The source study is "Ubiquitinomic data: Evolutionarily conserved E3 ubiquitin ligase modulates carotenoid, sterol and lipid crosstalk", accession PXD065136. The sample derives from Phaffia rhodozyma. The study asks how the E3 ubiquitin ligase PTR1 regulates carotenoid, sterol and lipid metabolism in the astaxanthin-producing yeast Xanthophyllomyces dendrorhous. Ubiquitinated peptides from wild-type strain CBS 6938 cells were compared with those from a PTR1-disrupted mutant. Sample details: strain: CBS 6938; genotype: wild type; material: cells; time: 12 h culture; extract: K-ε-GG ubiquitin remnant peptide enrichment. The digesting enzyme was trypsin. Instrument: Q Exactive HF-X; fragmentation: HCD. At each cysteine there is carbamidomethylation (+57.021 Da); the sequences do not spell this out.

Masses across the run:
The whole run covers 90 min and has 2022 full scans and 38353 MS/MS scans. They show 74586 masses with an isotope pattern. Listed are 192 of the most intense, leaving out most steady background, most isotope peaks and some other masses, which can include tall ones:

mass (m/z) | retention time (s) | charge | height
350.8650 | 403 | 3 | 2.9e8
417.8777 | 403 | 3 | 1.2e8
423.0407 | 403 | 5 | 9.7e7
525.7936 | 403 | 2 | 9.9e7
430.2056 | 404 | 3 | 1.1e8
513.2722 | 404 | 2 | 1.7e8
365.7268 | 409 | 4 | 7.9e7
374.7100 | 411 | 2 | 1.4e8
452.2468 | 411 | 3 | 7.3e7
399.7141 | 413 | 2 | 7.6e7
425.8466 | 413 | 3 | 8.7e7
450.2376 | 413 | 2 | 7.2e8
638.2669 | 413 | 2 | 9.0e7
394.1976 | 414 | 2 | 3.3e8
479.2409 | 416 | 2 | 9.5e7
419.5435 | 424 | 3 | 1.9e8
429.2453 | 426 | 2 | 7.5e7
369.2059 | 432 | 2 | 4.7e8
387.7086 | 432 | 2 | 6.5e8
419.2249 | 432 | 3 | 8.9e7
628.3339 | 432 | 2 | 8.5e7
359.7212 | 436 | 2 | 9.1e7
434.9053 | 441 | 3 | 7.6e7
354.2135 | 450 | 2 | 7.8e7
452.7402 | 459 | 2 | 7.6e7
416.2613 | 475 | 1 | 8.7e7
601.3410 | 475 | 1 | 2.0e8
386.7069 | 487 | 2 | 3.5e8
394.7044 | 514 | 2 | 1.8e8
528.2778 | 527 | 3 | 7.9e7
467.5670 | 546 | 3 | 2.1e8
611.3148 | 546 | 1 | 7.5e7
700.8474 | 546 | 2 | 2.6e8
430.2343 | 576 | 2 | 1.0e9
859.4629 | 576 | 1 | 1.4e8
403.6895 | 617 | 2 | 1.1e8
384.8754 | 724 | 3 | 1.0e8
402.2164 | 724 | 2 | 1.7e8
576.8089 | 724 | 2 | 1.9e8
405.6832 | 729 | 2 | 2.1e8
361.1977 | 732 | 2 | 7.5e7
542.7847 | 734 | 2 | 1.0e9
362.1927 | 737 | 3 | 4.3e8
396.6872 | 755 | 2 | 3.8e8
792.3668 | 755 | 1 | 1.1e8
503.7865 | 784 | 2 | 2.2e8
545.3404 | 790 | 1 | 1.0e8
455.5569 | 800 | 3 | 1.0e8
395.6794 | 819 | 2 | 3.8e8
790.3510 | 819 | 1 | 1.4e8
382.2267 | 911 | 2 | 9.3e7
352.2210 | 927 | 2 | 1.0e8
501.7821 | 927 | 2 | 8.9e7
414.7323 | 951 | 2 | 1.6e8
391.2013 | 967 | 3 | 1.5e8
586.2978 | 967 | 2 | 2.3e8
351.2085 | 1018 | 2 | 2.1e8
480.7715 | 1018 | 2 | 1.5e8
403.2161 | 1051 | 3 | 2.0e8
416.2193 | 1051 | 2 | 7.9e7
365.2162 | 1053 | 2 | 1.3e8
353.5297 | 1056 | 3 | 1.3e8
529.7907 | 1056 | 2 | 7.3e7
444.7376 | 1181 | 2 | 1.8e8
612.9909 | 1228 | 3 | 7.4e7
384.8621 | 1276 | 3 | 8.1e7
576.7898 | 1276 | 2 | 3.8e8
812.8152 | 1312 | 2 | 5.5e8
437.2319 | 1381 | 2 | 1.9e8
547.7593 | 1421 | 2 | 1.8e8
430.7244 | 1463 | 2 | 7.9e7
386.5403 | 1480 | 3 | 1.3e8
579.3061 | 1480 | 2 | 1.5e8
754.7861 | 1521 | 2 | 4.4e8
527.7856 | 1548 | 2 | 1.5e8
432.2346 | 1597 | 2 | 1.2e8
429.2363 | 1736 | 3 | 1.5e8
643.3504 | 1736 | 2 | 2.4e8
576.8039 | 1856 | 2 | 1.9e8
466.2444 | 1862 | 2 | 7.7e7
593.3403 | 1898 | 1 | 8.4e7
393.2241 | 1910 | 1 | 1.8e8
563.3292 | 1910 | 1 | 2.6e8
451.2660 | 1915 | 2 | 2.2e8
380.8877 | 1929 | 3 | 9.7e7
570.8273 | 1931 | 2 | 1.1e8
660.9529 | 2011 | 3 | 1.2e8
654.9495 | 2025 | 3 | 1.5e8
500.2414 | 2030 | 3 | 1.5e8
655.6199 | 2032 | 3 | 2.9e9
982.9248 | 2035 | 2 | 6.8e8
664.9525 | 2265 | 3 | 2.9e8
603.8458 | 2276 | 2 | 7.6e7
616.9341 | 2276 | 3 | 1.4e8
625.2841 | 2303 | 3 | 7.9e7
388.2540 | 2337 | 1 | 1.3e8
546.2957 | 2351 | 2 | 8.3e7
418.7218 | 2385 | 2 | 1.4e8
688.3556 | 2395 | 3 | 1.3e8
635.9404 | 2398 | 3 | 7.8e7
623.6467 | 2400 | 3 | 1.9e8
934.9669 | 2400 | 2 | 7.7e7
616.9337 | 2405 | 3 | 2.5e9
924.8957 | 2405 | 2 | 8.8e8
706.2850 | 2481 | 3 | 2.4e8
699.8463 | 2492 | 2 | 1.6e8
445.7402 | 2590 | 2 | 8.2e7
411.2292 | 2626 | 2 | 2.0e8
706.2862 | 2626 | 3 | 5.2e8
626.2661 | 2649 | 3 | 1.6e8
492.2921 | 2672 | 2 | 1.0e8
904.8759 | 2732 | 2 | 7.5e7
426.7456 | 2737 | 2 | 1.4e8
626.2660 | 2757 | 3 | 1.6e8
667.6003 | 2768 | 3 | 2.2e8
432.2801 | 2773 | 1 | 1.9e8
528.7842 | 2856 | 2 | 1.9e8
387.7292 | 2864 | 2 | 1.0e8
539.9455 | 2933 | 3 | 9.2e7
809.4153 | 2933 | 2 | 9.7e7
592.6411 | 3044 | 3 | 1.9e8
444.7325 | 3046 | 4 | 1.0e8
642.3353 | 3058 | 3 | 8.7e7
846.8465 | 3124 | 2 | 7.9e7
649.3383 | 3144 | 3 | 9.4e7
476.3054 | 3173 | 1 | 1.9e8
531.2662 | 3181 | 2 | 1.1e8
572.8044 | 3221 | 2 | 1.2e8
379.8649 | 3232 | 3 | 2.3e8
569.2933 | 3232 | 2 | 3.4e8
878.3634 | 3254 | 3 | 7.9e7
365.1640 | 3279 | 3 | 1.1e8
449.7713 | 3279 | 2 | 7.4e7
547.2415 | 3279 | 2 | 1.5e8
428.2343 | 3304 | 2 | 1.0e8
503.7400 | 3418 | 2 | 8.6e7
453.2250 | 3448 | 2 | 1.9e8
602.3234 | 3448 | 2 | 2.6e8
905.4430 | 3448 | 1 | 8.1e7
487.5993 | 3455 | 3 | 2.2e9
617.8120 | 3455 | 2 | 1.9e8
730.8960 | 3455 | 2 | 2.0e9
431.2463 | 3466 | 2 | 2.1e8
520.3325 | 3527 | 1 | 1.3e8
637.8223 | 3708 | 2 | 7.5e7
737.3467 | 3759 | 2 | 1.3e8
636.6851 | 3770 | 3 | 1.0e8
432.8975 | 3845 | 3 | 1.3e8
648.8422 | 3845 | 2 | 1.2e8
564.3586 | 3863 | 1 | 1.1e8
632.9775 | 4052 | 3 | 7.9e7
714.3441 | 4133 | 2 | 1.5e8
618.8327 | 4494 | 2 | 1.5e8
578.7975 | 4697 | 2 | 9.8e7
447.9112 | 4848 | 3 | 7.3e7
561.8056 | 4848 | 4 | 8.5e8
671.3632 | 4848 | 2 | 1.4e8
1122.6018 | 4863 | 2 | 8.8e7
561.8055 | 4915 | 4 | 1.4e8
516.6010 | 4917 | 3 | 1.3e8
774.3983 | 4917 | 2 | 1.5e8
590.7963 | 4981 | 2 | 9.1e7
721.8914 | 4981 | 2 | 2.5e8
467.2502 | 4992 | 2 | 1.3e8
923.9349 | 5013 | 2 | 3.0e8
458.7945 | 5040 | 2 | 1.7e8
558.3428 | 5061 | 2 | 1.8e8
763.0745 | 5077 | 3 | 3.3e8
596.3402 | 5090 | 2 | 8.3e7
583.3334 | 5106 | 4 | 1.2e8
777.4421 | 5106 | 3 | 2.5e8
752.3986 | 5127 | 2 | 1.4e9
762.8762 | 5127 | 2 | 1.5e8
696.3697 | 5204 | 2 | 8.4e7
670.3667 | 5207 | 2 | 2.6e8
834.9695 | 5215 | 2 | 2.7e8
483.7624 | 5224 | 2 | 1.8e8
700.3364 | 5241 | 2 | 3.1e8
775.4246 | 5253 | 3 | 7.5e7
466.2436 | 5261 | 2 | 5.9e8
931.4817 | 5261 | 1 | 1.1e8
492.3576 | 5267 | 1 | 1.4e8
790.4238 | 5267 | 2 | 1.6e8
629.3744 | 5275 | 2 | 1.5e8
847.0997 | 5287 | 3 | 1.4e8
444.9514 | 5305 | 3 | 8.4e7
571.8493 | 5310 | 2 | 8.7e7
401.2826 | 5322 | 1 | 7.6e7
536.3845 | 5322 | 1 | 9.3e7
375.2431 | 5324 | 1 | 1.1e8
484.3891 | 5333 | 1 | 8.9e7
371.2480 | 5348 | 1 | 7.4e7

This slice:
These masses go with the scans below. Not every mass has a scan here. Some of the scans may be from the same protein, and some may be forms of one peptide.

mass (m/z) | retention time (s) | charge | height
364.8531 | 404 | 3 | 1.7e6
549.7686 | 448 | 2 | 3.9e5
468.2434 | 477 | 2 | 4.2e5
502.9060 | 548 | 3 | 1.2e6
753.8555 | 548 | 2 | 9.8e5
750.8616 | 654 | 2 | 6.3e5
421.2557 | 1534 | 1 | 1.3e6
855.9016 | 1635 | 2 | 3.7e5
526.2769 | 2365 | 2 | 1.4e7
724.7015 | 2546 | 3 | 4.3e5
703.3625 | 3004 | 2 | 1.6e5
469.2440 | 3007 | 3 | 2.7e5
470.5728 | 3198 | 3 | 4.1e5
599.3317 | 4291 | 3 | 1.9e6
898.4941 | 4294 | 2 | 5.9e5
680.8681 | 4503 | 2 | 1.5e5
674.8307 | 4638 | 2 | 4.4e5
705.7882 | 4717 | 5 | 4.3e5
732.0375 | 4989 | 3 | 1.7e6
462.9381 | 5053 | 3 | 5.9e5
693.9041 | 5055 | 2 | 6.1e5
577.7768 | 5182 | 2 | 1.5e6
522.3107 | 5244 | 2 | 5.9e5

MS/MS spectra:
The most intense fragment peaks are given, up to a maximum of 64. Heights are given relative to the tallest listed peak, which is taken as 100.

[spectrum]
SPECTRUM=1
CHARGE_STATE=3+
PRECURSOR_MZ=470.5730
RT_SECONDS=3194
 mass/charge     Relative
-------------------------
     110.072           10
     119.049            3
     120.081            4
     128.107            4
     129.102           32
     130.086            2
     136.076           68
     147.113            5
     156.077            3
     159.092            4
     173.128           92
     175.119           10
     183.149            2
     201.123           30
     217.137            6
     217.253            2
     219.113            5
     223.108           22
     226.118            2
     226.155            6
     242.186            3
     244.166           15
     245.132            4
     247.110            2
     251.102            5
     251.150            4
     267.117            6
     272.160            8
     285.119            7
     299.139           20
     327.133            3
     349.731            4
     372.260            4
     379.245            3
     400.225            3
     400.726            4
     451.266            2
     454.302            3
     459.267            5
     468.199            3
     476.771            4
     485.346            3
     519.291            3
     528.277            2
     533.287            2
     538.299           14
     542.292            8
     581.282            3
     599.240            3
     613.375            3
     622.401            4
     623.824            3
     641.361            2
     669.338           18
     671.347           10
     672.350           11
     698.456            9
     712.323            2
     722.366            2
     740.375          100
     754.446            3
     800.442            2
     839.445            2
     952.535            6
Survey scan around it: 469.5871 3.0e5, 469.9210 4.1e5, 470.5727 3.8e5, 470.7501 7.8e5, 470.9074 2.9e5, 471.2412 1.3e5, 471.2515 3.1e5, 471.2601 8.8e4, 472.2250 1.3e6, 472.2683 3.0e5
Putative peptide: YYMSGWHIKPK
Match probability: 99%
Peak identities: 110.072 [imm H]; 129.102 [y_1-H2O]; 130.086 [y_1-NH3]; 136.076 [imm Y]; 147.113 [y_1]; 159.092 [imm W]; 226.155 [y_2-H2O]; 244.166 [y_2]; 299.139 [a_2]; 327.133 [b_2]; 372.260 [y_3]; 379.245 [internal HIK]; 468.199 [internal SGWH]; 476.771 [y_8++]; 485.346 [y_4]; 533.287 [y_9-H2O++]; 542.292 [y_9++]; 622.401 [y_5]; 623.824 [y_10++]; 952.535 [y_8]
Further peaks fit a co-eluting peptide: TVAMSYLR, 2+, precursor 470.75. Ions: 175.119 [y_1]; 201.123 [b_2]; 272.160 [b_3]; 451.266 [y_3]; 538.299 [y_4]; 669.338 [y_5]; 740.375 [y_6]; 839.445 [y_7]

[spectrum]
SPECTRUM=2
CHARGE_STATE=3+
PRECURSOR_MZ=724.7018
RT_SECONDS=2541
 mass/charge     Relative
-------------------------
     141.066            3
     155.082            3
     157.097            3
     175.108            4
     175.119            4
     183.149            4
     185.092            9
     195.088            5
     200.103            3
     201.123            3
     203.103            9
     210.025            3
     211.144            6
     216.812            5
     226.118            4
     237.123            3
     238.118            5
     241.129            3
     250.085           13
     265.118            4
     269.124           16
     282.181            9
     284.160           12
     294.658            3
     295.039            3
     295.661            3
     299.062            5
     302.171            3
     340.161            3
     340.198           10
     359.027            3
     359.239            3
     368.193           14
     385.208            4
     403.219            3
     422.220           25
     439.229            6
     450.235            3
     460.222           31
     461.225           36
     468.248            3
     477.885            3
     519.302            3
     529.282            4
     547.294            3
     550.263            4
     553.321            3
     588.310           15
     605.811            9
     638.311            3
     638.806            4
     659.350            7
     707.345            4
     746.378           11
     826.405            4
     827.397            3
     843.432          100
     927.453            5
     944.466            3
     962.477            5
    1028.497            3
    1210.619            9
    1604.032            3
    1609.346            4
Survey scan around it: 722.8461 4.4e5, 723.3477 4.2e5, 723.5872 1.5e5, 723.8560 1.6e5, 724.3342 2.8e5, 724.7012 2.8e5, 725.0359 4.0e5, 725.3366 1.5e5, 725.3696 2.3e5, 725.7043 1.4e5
Putative peptide: TTVTTTSAQAPGNVPSAPQSTR
Match probability: 90%
Peak identities: 155.082 [internal PG]; 175.108 [a_2]; 175.119 [y_1]; 185.092 [b_2-H2O]; 200.103 [internal AQ]; 201.123 [internal TV]; 203.103 [b_2]; 226.118 [internal PQ]; 269.124 [internal PGN]; 284.160 [b_3-H2O]; 294.658 [y_5++]; 302.171 [b_3]; 340.161 [internal APGN]; 368.193 [internal AQAP]; 385.208 [b_4-H2O]; 403.219 [b_4]; 422.220 [y_8++]; 588.310 [y_5]; 605.811 [y_12++]; 659.350 [y_6]; 746.378 [y_7]; 826.405 [y_8-NH3]; 843.432 [y_8]; 927.453 [y_19-NH3++]; 944.466 [b_10-H2O]; 962.477 [b_10]; 1210.619 [y_12]

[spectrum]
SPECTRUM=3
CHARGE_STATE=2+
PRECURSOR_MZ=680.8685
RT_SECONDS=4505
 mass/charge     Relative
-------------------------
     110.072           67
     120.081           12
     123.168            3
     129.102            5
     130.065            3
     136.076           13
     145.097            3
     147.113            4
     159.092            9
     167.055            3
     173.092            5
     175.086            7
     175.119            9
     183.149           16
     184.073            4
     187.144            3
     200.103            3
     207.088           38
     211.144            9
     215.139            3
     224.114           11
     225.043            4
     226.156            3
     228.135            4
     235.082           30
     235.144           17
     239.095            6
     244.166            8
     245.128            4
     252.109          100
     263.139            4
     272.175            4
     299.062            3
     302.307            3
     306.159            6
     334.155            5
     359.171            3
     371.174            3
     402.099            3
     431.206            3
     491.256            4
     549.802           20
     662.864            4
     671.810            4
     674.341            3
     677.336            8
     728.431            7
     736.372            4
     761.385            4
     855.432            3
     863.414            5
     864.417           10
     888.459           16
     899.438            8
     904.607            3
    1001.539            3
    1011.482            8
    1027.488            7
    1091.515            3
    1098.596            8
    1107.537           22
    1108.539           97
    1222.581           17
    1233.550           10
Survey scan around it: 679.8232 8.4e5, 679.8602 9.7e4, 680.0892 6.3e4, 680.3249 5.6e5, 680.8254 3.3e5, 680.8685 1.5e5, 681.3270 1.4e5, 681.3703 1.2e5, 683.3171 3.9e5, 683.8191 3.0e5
Putative peptide: YVPLCGVTNLPK
Match probability: 90%
Peak identities: 129.102 [y_1-H2O]; 136.076 [imm Y]; 147.113 [y_1]; 226.156 [y_2-H2O]; 235.144 [a_2]; 244.166 [y_2]; 245.128 [b_2-H2O]; 263.139 [b_2]; 549.802 [y_10++]; 728.431 [y_7]; 888.459 [y_8]; 1001.539 [y_9]; 1098.596 [y_10]

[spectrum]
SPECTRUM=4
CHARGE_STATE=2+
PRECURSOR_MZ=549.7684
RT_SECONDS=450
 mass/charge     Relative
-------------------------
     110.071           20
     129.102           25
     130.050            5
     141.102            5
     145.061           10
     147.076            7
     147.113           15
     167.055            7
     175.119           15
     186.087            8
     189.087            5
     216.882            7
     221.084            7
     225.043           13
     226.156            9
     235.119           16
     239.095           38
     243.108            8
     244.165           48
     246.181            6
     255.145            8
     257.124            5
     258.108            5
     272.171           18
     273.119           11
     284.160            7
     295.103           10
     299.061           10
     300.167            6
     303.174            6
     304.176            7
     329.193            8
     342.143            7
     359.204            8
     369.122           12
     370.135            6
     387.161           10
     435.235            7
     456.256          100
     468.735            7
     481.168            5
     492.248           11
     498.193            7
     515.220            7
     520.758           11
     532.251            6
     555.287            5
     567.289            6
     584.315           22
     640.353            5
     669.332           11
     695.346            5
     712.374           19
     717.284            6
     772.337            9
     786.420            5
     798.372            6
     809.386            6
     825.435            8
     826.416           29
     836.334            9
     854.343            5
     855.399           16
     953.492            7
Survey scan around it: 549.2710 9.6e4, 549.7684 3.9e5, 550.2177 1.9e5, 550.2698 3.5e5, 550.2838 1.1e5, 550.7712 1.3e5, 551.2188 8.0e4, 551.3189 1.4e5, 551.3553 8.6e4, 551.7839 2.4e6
Putative peptide: SGQNQQPSPR
Match probability: 99%
Peak identities: 145.061 [b_2]; 175.119 [y_1]; 255.145 [y_2-NH3]; 272.171 [y_2]; 273.119 [b_3]; 359.204 [y_3]; 370.135 [b_4-NH3]; 387.161 [b_4]; 456.256 [y_4]; 468.735 [y_8-H2O++]; 498.193 [b_5-NH3]; 515.220 [b_5]; 567.289 [y_5-NH3]; 584.315 [y_5]; 695.346 [y_6-NH3]; 712.374 [y_6]; 809.386 [y_7-NH3]; 826.416 [y_7]

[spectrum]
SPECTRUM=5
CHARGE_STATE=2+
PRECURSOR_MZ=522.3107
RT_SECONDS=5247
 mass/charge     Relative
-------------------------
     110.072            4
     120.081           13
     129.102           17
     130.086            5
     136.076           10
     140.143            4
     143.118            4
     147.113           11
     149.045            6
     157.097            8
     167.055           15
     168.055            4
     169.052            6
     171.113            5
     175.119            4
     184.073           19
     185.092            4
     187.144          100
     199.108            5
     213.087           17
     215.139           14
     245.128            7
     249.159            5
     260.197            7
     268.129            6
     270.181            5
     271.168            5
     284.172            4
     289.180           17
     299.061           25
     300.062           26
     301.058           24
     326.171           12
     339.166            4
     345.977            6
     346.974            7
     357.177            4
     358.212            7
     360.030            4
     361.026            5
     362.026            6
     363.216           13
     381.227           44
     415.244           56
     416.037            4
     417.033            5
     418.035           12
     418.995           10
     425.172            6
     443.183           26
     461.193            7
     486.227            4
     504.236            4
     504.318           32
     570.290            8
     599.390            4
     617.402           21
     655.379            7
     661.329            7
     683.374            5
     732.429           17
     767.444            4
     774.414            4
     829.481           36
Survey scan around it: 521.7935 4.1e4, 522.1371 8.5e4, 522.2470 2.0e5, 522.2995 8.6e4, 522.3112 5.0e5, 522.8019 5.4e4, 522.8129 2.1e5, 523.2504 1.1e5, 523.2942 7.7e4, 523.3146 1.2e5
Putative peptide: TLPDLPFLK
Match probability: 99%
Peak identities: 120.081 [imm F]; 129.102 [y_1-H2O]; 130.086 [y_1-NH3]; 147.113 [y_1]; 185.092 [internal PD-CO]; 187.144 [a_2]; 213.087 [internal PD]; 215.139 [b_2]; 245.128 [internal PF]; 260.197 [y_2]; 326.171 [internal LPD]; 358.212 [internal LPF]; 415.244 [y_7++]; 504.318 [y_4]; 570.290 [internal PDLPF]; 617.402 [y_5]; 683.374 [internal PDLPFL]; 732.429 [y_6]; 829.481 [y_7]

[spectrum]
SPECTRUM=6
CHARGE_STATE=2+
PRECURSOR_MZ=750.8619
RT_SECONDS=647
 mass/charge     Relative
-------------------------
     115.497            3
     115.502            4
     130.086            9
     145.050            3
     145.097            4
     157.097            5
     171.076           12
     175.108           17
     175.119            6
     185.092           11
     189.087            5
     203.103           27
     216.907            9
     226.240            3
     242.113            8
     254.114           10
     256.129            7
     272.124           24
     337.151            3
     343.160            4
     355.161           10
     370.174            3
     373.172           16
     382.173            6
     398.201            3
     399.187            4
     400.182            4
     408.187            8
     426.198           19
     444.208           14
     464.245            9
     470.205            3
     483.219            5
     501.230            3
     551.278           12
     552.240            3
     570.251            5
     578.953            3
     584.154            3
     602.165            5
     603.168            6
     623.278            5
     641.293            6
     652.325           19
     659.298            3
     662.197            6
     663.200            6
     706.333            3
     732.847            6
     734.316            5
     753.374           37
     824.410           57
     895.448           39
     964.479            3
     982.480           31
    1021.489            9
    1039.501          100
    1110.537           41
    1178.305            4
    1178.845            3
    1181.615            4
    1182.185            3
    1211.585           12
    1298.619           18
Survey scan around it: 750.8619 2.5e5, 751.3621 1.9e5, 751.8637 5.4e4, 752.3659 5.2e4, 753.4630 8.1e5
Putative peptide: TTSTAGSAATTSSTTR
Match probability: 99%
Peak identities: 171.076 [internal TS-H2O]; 175.108 [a_2]; 175.119 [y_1]; 185.092 [b_2-H2O]; 189.087 [internal TS]; 203.103 [b_2]; 272.124 [b_3-H2O]; 373.172 [b_4-H2O]; 444.208 [b_5-H2O]; 464.245 [y_4]; 501.230 [b_6-H2O]; 551.278 [y_5]; 641.293 [y_14-NH3++]; 652.325 [y_6]; 659.298 [b_8-H2O]; 753.374 [y_7]; 824.410 [y_8]; 895.448 [y_9]; 982.480 [y_10]; 1021.489 [y_11-H2O]; 1039.501 [y_11]; 1110.537 [y_12]; 1211.585 [y_13]; 1298.619 [y_14]

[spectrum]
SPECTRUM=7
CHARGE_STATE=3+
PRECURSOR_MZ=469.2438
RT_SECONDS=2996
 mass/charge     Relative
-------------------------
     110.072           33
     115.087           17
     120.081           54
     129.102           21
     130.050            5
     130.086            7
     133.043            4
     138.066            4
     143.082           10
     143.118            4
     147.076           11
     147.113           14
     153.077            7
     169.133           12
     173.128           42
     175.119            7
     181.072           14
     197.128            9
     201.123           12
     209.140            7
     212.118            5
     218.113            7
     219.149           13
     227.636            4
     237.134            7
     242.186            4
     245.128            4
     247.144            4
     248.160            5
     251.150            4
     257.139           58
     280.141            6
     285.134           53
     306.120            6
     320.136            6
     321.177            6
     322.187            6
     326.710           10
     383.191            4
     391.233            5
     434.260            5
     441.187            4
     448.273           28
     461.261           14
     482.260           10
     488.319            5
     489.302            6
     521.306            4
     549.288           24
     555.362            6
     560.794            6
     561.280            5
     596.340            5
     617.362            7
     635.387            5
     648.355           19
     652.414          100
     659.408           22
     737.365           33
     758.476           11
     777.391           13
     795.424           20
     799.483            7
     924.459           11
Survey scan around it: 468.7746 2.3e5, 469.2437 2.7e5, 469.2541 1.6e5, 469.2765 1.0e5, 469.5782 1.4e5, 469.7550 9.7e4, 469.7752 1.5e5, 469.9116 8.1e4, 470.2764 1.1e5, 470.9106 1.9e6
Putative peptide: IGDPVFCEK[GG]VK
Match probability: 99%
Peak identities: 120.081 [imm F]; 129.102 [y_1-H2O]; 130.086 [y_1-NH3]; 133.043 [imm C(cam)]; 143.118 [a_2]; 147.113 [y_1]; 383.191 [b_4]; 482.260 [b_5]; 488.319 [y_3]; 560.794 [y_8++]; 617.362 [y_4]; 777.391 [y_5]; 924.459 [y_6]
Further peaks fit a co-eluting peptide: AAFVDLSSK, 2+, precursor 469.25. Ions: 143.082 [b_2]; 321.177 [y_3]; 434.260 [y_4]; 549.288 [y_5]; 648.355 [y_6]; 795.424 [y_7]

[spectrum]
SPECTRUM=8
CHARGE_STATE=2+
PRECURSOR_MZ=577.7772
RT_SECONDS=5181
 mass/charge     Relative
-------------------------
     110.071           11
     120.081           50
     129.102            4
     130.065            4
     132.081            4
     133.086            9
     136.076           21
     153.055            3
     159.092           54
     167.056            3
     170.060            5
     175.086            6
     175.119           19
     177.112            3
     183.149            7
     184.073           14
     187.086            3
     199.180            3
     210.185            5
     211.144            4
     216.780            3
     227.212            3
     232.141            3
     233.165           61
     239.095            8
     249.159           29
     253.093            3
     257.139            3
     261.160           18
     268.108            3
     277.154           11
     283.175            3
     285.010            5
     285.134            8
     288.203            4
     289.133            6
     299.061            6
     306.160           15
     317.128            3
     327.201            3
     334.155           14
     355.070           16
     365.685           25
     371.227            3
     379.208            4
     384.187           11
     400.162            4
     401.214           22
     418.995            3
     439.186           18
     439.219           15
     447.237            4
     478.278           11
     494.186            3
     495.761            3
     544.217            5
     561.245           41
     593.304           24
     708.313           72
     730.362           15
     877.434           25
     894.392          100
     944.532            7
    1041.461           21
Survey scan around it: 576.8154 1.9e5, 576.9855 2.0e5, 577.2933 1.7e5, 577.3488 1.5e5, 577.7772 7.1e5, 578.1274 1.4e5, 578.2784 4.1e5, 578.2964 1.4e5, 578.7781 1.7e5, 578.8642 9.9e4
Putative peptide: IFWFCPER
Match probability: 99%
Peak identities: 120.081 [imm F]; 159.092 [imm W]; 175.119 [y_1]; 233.165 [a_2]; 261.160 [b_2]; 306.160 [internal FW-CO]; 334.155 [internal FW]; 384.187 [y_3-NH3]; 401.214 [y_3]; 439.186 [y_6-NH3++]; 447.237 [b_3]; 494.186 [internal WFC]; 544.217 [y_4-NH3]; 561.245 [y_4]; 708.313 [y_5]; 894.392 [y_6]; 1041.461 [y_7]

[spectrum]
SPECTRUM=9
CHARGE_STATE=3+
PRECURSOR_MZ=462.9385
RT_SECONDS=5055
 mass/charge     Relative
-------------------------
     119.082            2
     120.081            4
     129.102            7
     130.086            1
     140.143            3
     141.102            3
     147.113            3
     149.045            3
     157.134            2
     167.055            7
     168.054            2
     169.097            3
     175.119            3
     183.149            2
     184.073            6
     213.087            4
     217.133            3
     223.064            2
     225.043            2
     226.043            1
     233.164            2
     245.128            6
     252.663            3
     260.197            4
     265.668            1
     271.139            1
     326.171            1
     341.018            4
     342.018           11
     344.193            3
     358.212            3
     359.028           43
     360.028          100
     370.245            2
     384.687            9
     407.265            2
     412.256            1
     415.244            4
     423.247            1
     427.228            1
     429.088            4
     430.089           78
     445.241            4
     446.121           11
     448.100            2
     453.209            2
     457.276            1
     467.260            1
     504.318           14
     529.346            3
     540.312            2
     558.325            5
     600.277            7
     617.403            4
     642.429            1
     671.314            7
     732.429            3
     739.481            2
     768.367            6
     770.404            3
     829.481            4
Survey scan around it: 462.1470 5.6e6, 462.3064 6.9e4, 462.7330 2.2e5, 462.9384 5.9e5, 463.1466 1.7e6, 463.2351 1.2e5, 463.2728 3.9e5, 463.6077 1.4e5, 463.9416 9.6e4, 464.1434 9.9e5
Relative to scan 5, the neutral mass is about 343.19 Da heavier. The peaks in common include that scan's y_1, y_2, y_4, y_5, y_6, y_7 and y_7++. Moved by the same mass: that scan's b_2 to 558.325 (b_4 here).
Putative peptide: TK[GG]TLPDLPFLK
Match probability: 99%
Peak identities: 120.081 [imm F]; 129.102 [y_1-H2O]; 130.086 [y_1-NH3]; 147.113 [y_1]; 252.663 [y_4++]; 260.197 [y_2]; 344.193 [b_2]; 407.265 [y_3]; 415.244 [y_7++]; 427.228 [b_3-H2O]; 445.241 [b_3]; 504.318 [y_4]; 540.312 [b_4-H2O]; 558.325 [b_4]; 617.403 [y_5]; 732.429 [y_6]; 770.404 [b_6]; 829.481 [y_7]

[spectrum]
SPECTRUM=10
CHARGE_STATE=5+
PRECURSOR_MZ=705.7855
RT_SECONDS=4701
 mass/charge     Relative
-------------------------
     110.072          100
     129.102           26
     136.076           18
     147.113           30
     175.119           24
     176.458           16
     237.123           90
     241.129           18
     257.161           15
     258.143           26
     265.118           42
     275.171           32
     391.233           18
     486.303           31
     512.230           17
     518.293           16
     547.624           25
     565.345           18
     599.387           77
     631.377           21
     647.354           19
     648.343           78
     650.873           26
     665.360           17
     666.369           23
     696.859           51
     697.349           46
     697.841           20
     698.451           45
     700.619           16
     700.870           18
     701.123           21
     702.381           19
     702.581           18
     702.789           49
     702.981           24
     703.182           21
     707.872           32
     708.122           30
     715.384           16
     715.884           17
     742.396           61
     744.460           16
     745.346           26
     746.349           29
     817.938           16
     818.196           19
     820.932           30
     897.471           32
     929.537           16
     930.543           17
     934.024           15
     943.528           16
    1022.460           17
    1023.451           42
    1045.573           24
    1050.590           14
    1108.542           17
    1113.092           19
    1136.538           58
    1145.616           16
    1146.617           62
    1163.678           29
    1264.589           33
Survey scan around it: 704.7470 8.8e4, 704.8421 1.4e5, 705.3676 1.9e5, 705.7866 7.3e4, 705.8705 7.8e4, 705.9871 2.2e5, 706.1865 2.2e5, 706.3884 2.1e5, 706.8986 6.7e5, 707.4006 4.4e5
Putative peptide: TRPPIPTSSILHPSISSLPNHNASNAHVLTPLR
Match probability: 90%
Peak identities: 110.072 [imm H]; 175.119 [y_1]; 241.129 [b_2-NH3]; 486.303 [y_4]; 547.624 [y_15+++]; 565.345 [b_5]; 599.387 [y_5]; 650.873 [b_12++]; 698.451 [y_6]; 702.381 [parent-NH3^5]; 702.581 [parent-NH3^5 13C]; 715.384 [y_13++]; 715.884 [y_13++ 13C]; 742.396 [y_21+++]; 820.932 [y_15++]; 897.471 [b_26+++]; 934.024 [b_18-H2O++]; 1050.590 [b_10]; 1113.092 [y_21++]; 1163.678 [b_11]

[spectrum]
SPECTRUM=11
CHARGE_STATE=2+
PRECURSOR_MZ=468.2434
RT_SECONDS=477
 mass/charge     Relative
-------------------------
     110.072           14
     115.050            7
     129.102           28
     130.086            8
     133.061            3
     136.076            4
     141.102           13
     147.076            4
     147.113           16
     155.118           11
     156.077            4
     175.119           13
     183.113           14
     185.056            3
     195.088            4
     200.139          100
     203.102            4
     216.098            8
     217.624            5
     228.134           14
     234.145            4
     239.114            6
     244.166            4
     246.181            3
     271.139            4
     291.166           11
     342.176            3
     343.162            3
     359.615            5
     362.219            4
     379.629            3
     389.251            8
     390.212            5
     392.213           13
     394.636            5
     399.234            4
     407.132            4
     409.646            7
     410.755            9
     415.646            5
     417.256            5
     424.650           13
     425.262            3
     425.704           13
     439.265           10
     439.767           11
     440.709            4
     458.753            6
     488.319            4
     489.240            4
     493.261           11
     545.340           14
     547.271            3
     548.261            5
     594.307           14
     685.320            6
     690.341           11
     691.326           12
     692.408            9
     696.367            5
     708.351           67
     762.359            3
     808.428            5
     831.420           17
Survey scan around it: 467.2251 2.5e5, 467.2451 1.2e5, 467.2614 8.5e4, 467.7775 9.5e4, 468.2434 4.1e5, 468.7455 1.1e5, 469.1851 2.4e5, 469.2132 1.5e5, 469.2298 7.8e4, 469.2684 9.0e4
Putative peptide: NINTTTGSK
Match probability: 99%
Peak identities: 129.102 [y_1-H2O]; 130.086 [y_1-NH3]; 147.113 [y_1]; 200.139 [a_2]; 203.102 [internal TT]; 216.098 [internal NT]; 228.134 [b_2]; 234.145 [y_2]; 291.166 [y_3]; 342.176 [b_3]; 392.213 [y_4]; 493.261 [y_5]; 594.307 [y_6]; 685.320 [b_7-NH3]; 690.341 [y_7-H2O]; 691.326 [y_7-NH3]; 708.351 [y_7]

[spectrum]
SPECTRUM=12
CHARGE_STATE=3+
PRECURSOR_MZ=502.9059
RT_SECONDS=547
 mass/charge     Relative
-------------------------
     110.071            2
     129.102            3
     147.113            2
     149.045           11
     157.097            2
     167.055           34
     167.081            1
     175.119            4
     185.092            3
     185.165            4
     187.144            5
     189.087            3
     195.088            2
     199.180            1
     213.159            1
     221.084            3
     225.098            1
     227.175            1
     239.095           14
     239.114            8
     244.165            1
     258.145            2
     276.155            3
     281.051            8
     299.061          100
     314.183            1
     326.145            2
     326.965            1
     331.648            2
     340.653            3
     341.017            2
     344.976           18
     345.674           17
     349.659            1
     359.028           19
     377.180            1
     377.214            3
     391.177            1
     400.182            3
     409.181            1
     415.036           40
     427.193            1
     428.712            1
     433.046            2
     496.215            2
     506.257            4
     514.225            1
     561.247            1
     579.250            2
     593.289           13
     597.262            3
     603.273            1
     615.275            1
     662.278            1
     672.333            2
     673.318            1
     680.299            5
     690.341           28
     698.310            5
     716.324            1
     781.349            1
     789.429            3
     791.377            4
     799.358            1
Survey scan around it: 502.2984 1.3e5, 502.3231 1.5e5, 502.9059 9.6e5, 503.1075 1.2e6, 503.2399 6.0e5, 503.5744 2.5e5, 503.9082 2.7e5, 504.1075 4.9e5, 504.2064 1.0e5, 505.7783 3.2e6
Putative peptide: THSTSTTTPSETTR
Match probability: 99%
Peak identities: 110.071 [imm H]; 175.119 [y_1]; 239.114 [b_2]; 326.145 [b_3]; 345.674 [y_6++]; 349.659 [b_7-H2O++]; 377.214 [y_3]; 400.182 [b_8-H2O++]; 427.193 [b_4]; 496.215 [b_5-H2O]; 506.257 [y_4]; 514.225 [b_5]; 593.289 [y_5]; 597.262 [b_6-H2O]; 615.275 [b_6]; 672.333 [y_6-H2O]; 673.318 [y_6-NH3]; 690.341 [y_6]; 698.310 [b_7-H2O]; 716.324 [b_7]; 799.358 [b_8-H2O]

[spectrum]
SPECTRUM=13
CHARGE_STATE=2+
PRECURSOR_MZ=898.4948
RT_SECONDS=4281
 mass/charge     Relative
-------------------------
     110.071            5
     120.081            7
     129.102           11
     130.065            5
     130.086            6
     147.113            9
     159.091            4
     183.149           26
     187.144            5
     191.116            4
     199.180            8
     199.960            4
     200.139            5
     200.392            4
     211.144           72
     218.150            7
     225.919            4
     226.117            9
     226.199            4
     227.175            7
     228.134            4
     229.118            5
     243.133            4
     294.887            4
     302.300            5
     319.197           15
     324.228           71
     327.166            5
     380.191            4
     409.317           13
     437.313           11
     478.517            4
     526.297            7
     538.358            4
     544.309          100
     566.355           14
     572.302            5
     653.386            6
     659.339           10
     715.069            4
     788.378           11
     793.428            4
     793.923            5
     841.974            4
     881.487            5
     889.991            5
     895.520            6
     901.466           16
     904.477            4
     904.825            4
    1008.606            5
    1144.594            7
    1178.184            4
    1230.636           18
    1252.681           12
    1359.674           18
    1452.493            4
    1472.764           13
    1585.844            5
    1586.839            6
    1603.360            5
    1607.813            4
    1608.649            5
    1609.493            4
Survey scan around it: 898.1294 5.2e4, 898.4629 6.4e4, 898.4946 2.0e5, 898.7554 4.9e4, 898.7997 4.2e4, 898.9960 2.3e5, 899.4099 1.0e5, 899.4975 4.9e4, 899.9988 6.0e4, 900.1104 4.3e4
Putative peptide: PLLIESK[GG]LEDPQTAK
Match probability: 99%
Peak identities: 129.102 [y_1-H2O]; 130.086 [y_1-NH3]; 147.113 [y_1]; 183.149 [a_2]; 199.180 [internal LL-CO]; 200.139 [y_2-H2O]; 211.144 [b_2]; 218.150 [y_2]; 226.117 [internal PQ]; 227.175 [internal LL]; 243.133 [internal IE]; 319.197 [y_3]; 324.228 [b_3]; 327.166 [internal PQT]; 409.317 [a_4]; 437.313 [b_4]; 526.297 [y_5-H2O]; 538.358 [a_5]; 544.309 [y_5]; 566.355 [b_5]; 572.302 [y_9++]; 653.386 [b_6]; 659.339 [y_6]; 788.378 [y_7]; 793.428 [y_13++]; 793.923 [y_13++ 13C]; 895.520 [b_7]; 901.466 [y_8]; 1008.606 [b_8]; 1230.636 [y_10]; 1252.681 [b_10]; 1359.674 [y_11]; 1472.764 [y_12]; 1585.844 [y_13]; 1586.839 [y_13 13C]

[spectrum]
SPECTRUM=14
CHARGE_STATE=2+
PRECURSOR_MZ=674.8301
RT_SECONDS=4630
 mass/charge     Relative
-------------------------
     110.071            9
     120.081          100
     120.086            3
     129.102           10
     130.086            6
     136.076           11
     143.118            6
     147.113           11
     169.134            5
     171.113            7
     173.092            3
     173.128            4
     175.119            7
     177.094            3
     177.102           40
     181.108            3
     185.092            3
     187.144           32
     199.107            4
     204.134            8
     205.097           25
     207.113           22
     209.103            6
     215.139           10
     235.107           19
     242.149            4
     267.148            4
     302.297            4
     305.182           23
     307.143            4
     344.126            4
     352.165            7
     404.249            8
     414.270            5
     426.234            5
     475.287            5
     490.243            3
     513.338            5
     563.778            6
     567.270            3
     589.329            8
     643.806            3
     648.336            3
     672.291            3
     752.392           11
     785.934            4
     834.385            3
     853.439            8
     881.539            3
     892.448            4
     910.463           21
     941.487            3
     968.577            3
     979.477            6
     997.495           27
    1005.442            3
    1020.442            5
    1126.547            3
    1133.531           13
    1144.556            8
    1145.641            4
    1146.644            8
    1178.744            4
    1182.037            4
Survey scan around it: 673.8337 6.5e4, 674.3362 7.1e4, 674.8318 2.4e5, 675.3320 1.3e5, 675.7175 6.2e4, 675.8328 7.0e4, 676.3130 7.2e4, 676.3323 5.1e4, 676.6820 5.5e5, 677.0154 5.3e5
Putative peptide: GFFSGTYNAVTGK
Match probability: 99%
Peak identities: 120.081 [imm F]; 129.102 [y_1-H2O]; 130.086 [y_1-NH3]; 136.076 [imm Y]; 143.118 [internal AV-CO]; 147.113 [y_1]; 171.113 [internal AV]; 177.102 [a_2]; 204.134 [y_2]; 205.097 [b_2]; 207.113 [internal FS-CO]; 235.107 [internal FS]; 305.182 [y_3]; 352.165 [b_3]; 404.249 [y_4]; 475.287 [y_5]; 490.243 [y_10-H2O++]; 563.778 [y_11-H2O++]; 589.329 [y_6]; 752.392 [y_7]; 853.439 [y_8]; 892.448 [y_9-H2O]; 910.463 [y_9]; 979.477 [y_10-H2O]; 997.495 [y_10]; 1126.547 [y_11-H2O]; 1144.556 [y_11]

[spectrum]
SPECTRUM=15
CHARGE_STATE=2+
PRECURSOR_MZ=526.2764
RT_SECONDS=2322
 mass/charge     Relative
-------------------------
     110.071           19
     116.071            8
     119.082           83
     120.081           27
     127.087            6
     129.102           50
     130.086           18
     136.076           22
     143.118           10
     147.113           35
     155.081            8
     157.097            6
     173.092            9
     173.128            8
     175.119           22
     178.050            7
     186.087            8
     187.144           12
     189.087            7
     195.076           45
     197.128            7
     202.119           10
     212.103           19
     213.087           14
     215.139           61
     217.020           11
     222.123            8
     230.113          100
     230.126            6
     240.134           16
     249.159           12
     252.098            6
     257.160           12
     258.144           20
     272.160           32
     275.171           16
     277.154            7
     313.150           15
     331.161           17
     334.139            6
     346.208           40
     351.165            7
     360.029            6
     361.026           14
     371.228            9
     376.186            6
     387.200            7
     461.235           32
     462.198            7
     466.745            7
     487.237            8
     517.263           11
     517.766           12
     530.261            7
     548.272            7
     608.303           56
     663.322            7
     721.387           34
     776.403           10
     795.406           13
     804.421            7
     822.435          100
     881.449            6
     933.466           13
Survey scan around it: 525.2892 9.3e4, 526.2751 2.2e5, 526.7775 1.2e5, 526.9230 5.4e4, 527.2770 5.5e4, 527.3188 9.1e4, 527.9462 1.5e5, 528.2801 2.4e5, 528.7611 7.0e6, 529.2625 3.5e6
Putative peptide: TQTLFDAQK
Match probability: 99%
Peak identities: 120.081 [imm F]; 129.102 [y_1-H2O]; 130.086 [y_1-NH3]; 147.113 [y_1]; 187.144 [internal TL-CO]; 197.128 [internal TL-H2O]; 202.119 [a_2]; 212.103 [b_2-H2O]; 213.087 [b_2-NH3]; 215.139 [internal TL]; 230.113 [b_2]; 257.160 [y_2-H2O]; 258.144 [y_2-NH3]; 275.171 [y_2]; 313.150 [b_3-H2O]; 331.161 [b_3]; 334.139 [internal FDA]; 346.208 [y_3]; 376.186 [internal LFD]; 461.235 [y_4]; 462.198 [internal FDAQ]; 466.745 [y_8-H2O++]; 517.263 [parent-H2O++]; 517.766 [parent-NH3++]; 608.303 [y_5]; 721.387 [y_6]; 804.421 [y_7-H2O]; 822.435 [y_7]; 933.466 [y_8-NH3]

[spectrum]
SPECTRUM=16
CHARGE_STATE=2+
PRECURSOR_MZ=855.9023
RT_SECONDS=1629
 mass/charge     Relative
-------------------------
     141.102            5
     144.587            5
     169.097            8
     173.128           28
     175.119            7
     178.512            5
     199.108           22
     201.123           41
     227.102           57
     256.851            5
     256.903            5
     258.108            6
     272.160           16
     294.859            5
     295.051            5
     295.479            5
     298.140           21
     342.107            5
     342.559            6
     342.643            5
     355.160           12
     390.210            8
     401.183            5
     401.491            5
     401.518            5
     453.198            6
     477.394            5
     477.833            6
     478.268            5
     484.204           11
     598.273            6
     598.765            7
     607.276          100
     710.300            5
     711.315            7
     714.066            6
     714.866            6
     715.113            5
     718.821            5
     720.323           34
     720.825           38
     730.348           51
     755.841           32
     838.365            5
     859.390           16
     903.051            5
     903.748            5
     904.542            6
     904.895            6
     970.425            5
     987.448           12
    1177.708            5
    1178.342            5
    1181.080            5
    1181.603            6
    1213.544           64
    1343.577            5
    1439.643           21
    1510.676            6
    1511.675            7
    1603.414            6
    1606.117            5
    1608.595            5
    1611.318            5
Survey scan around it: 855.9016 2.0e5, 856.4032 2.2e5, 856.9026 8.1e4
Putative peptide: TVAPEPEQEPNESQR
Match probability: 99%
Peak identities: 141.102 [internal AP-CO]; 169.097 [internal AP]; 173.128 [a_2]; 175.119 [y_1]; 199.108 [internal PE-CO]; 201.123 [b_2]; 227.102 [internal PE]; 258.108 [internal EQ]; 272.160 [b_3]; 298.140 [internal APE]; 355.160 [internal PEQ]; 390.210 [y_3]; 453.198 [internal PEPE]; 484.204 [internal EPEQ]; 598.273 [y_10-H2O++]; 598.765 [y_10-NH3++]; 607.276 [y_10++]; 710.300 [internal PEPEQE]; 711.315 [y_12-H2O++]; 720.323 [y_12++]; 720.825 [y_12++ 13C]; 730.348 [y_6]; 755.841 [y_13++]; 859.390 [y_7]; 970.425 [y_8-NH3]; 987.448 [y_8]; 1213.544 [y_10]; 1439.643 [y_12]; 1510.676 [y_13]; 1511.675 [y_13 13C]

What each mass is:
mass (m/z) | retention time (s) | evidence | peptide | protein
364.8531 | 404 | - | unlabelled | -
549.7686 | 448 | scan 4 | SGQNQQPSPR | Membrane coat complex Retromer, subunit VPS5/SNX1, Sorting nexins, and related PX domain-containing proteins (A0A0F7SKC6)
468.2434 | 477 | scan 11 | NINTTTGSK | Polyadenylate-binding protein (A0A0F7ST56)
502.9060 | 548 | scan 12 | THSTSTTTPSETTR | Membrane coat complex Retromer, subunit VPS5/SNX1, Sorting nexins, and related PX domain-containing proteins (A0A0F7SKC6)
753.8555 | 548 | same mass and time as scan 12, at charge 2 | THSTSTTTPSETTR | Membrane coat complex Retromer, subunit VPS5/SNX1, Sorting nexins, and related PX domain-containing proteins (A0A0F7SKC6)
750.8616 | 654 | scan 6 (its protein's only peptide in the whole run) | TTSTAGSAATTSSTTR | G2 mitotic-specific cyclin cdc13 (A0A0F7SNA9) (rests on one peptide)
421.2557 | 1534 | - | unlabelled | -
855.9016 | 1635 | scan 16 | TVAPEPEQEPNESQR | Oxysterol-binding protein (A0A0F7SHK6)
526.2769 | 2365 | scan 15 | TQTLFDAQK | Oxysterol-binding protein (A0A0F7SHK6)
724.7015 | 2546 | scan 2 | TTVTTTSAQAPGNVPSAPQSTR | Membrane coat complex Retromer, subunit VPS5/SNX1, Sorting nexins, and related PX domain-containing proteins (A0A0F7SKC6)
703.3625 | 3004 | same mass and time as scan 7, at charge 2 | IGDPVFCEK[GG]VK | Membrane coat complex Retromer, subunit VPS5/SNX1, Sorting nexins, and related PX domain-containing proteins (A0A0F7SKC6)
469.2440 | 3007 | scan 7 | IGDPVFCEK[GG]VK | Membrane coat complex Retromer, subunit VPS5/SNX1, Sorting nexins, and related PX domain-containing proteins (A0A0F7SKC6)
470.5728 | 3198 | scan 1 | YYMSGWHIKPK | Oxysterol-binding protein (A0A0F7SHK6)
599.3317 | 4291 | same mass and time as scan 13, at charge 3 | PLLIESK[GG]LEDPQTAK | Membrane coat complex Retromer, subunit VPS5/SNX1, Sorting nexins, and related PX domain-containing proteins (A0A0F7SKC6)
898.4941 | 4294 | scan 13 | PLLIESK[GG]LEDPQTAK | Membrane coat complex Retromer, subunit VPS5/SNX1, Sorting nexins, and related PX domain-containing proteins (A0A0F7SKC6)
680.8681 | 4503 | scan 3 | YVPLCGVTNLPK | Oxysterol-binding protein (A0A0F7SHK6)
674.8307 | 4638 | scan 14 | GFFSGTYNAVTGK | Oxysterol-binding protein (A0A0F7SHK6)
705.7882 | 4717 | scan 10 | TRPPIPTSSILHPSISSLPNHNASNAHVLTPLR | Membrane coat complex Retromer, subunit VPS5/SNX1, Sorting nexins, and related PX domain-containing proteins (A0A0F7SKC6)
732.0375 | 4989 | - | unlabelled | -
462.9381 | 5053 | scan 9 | TK[GG]TLPDLPFLK | Membrane coat complex Retromer, subunit VPS5/SNX1, Sorting nexins, and related PX domain-containing proteins (A0A0F7SKC6)
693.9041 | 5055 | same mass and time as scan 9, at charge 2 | TK[GG]TLPDLPFLK | Membrane coat complex Retromer, subunit VPS5/SNX1, Sorting nexins, and related PX domain-containing proteins (A0A0F7SKC6)
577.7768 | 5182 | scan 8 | IFWFCPER | Membrane coat complex Retromer, subunit VPS5/SNX1, Sorting nexins, and related PX domain-containing proteins (A0A0F7SKC6)
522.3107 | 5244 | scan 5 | TLPDLPFLK | Membrane coat complex Retromer, subunit VPS5/SNX1, Sorting nexins, and related PX domain-containing proteins (A0A0F7SKC6)

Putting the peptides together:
- Scans 1, 3, 14, 15 and 16: 5 peptides of Oxysterol-binding protein (A0A0F7SHK6, Phaffia rhodozyma). These scans cover residues 129-139, 271-283, 312-320, 327-341 and 394-405 of its 489 residues.
- Scans 2, 4, 5, 7, 8, 9, 10, 12 and 13: 9 peptides of Membrane coat complex Retromer, subunit VPS5/SNX1, Sorting nexins, and related PX domain-containing proteins (A0A0F7SKC6, Phaffia rhodozyma). These scans cover residues 205-218, 247-256, 303-310, 393-425, 479-489, 677-698, 968-978 and 1440-1454 of its 1454 residues.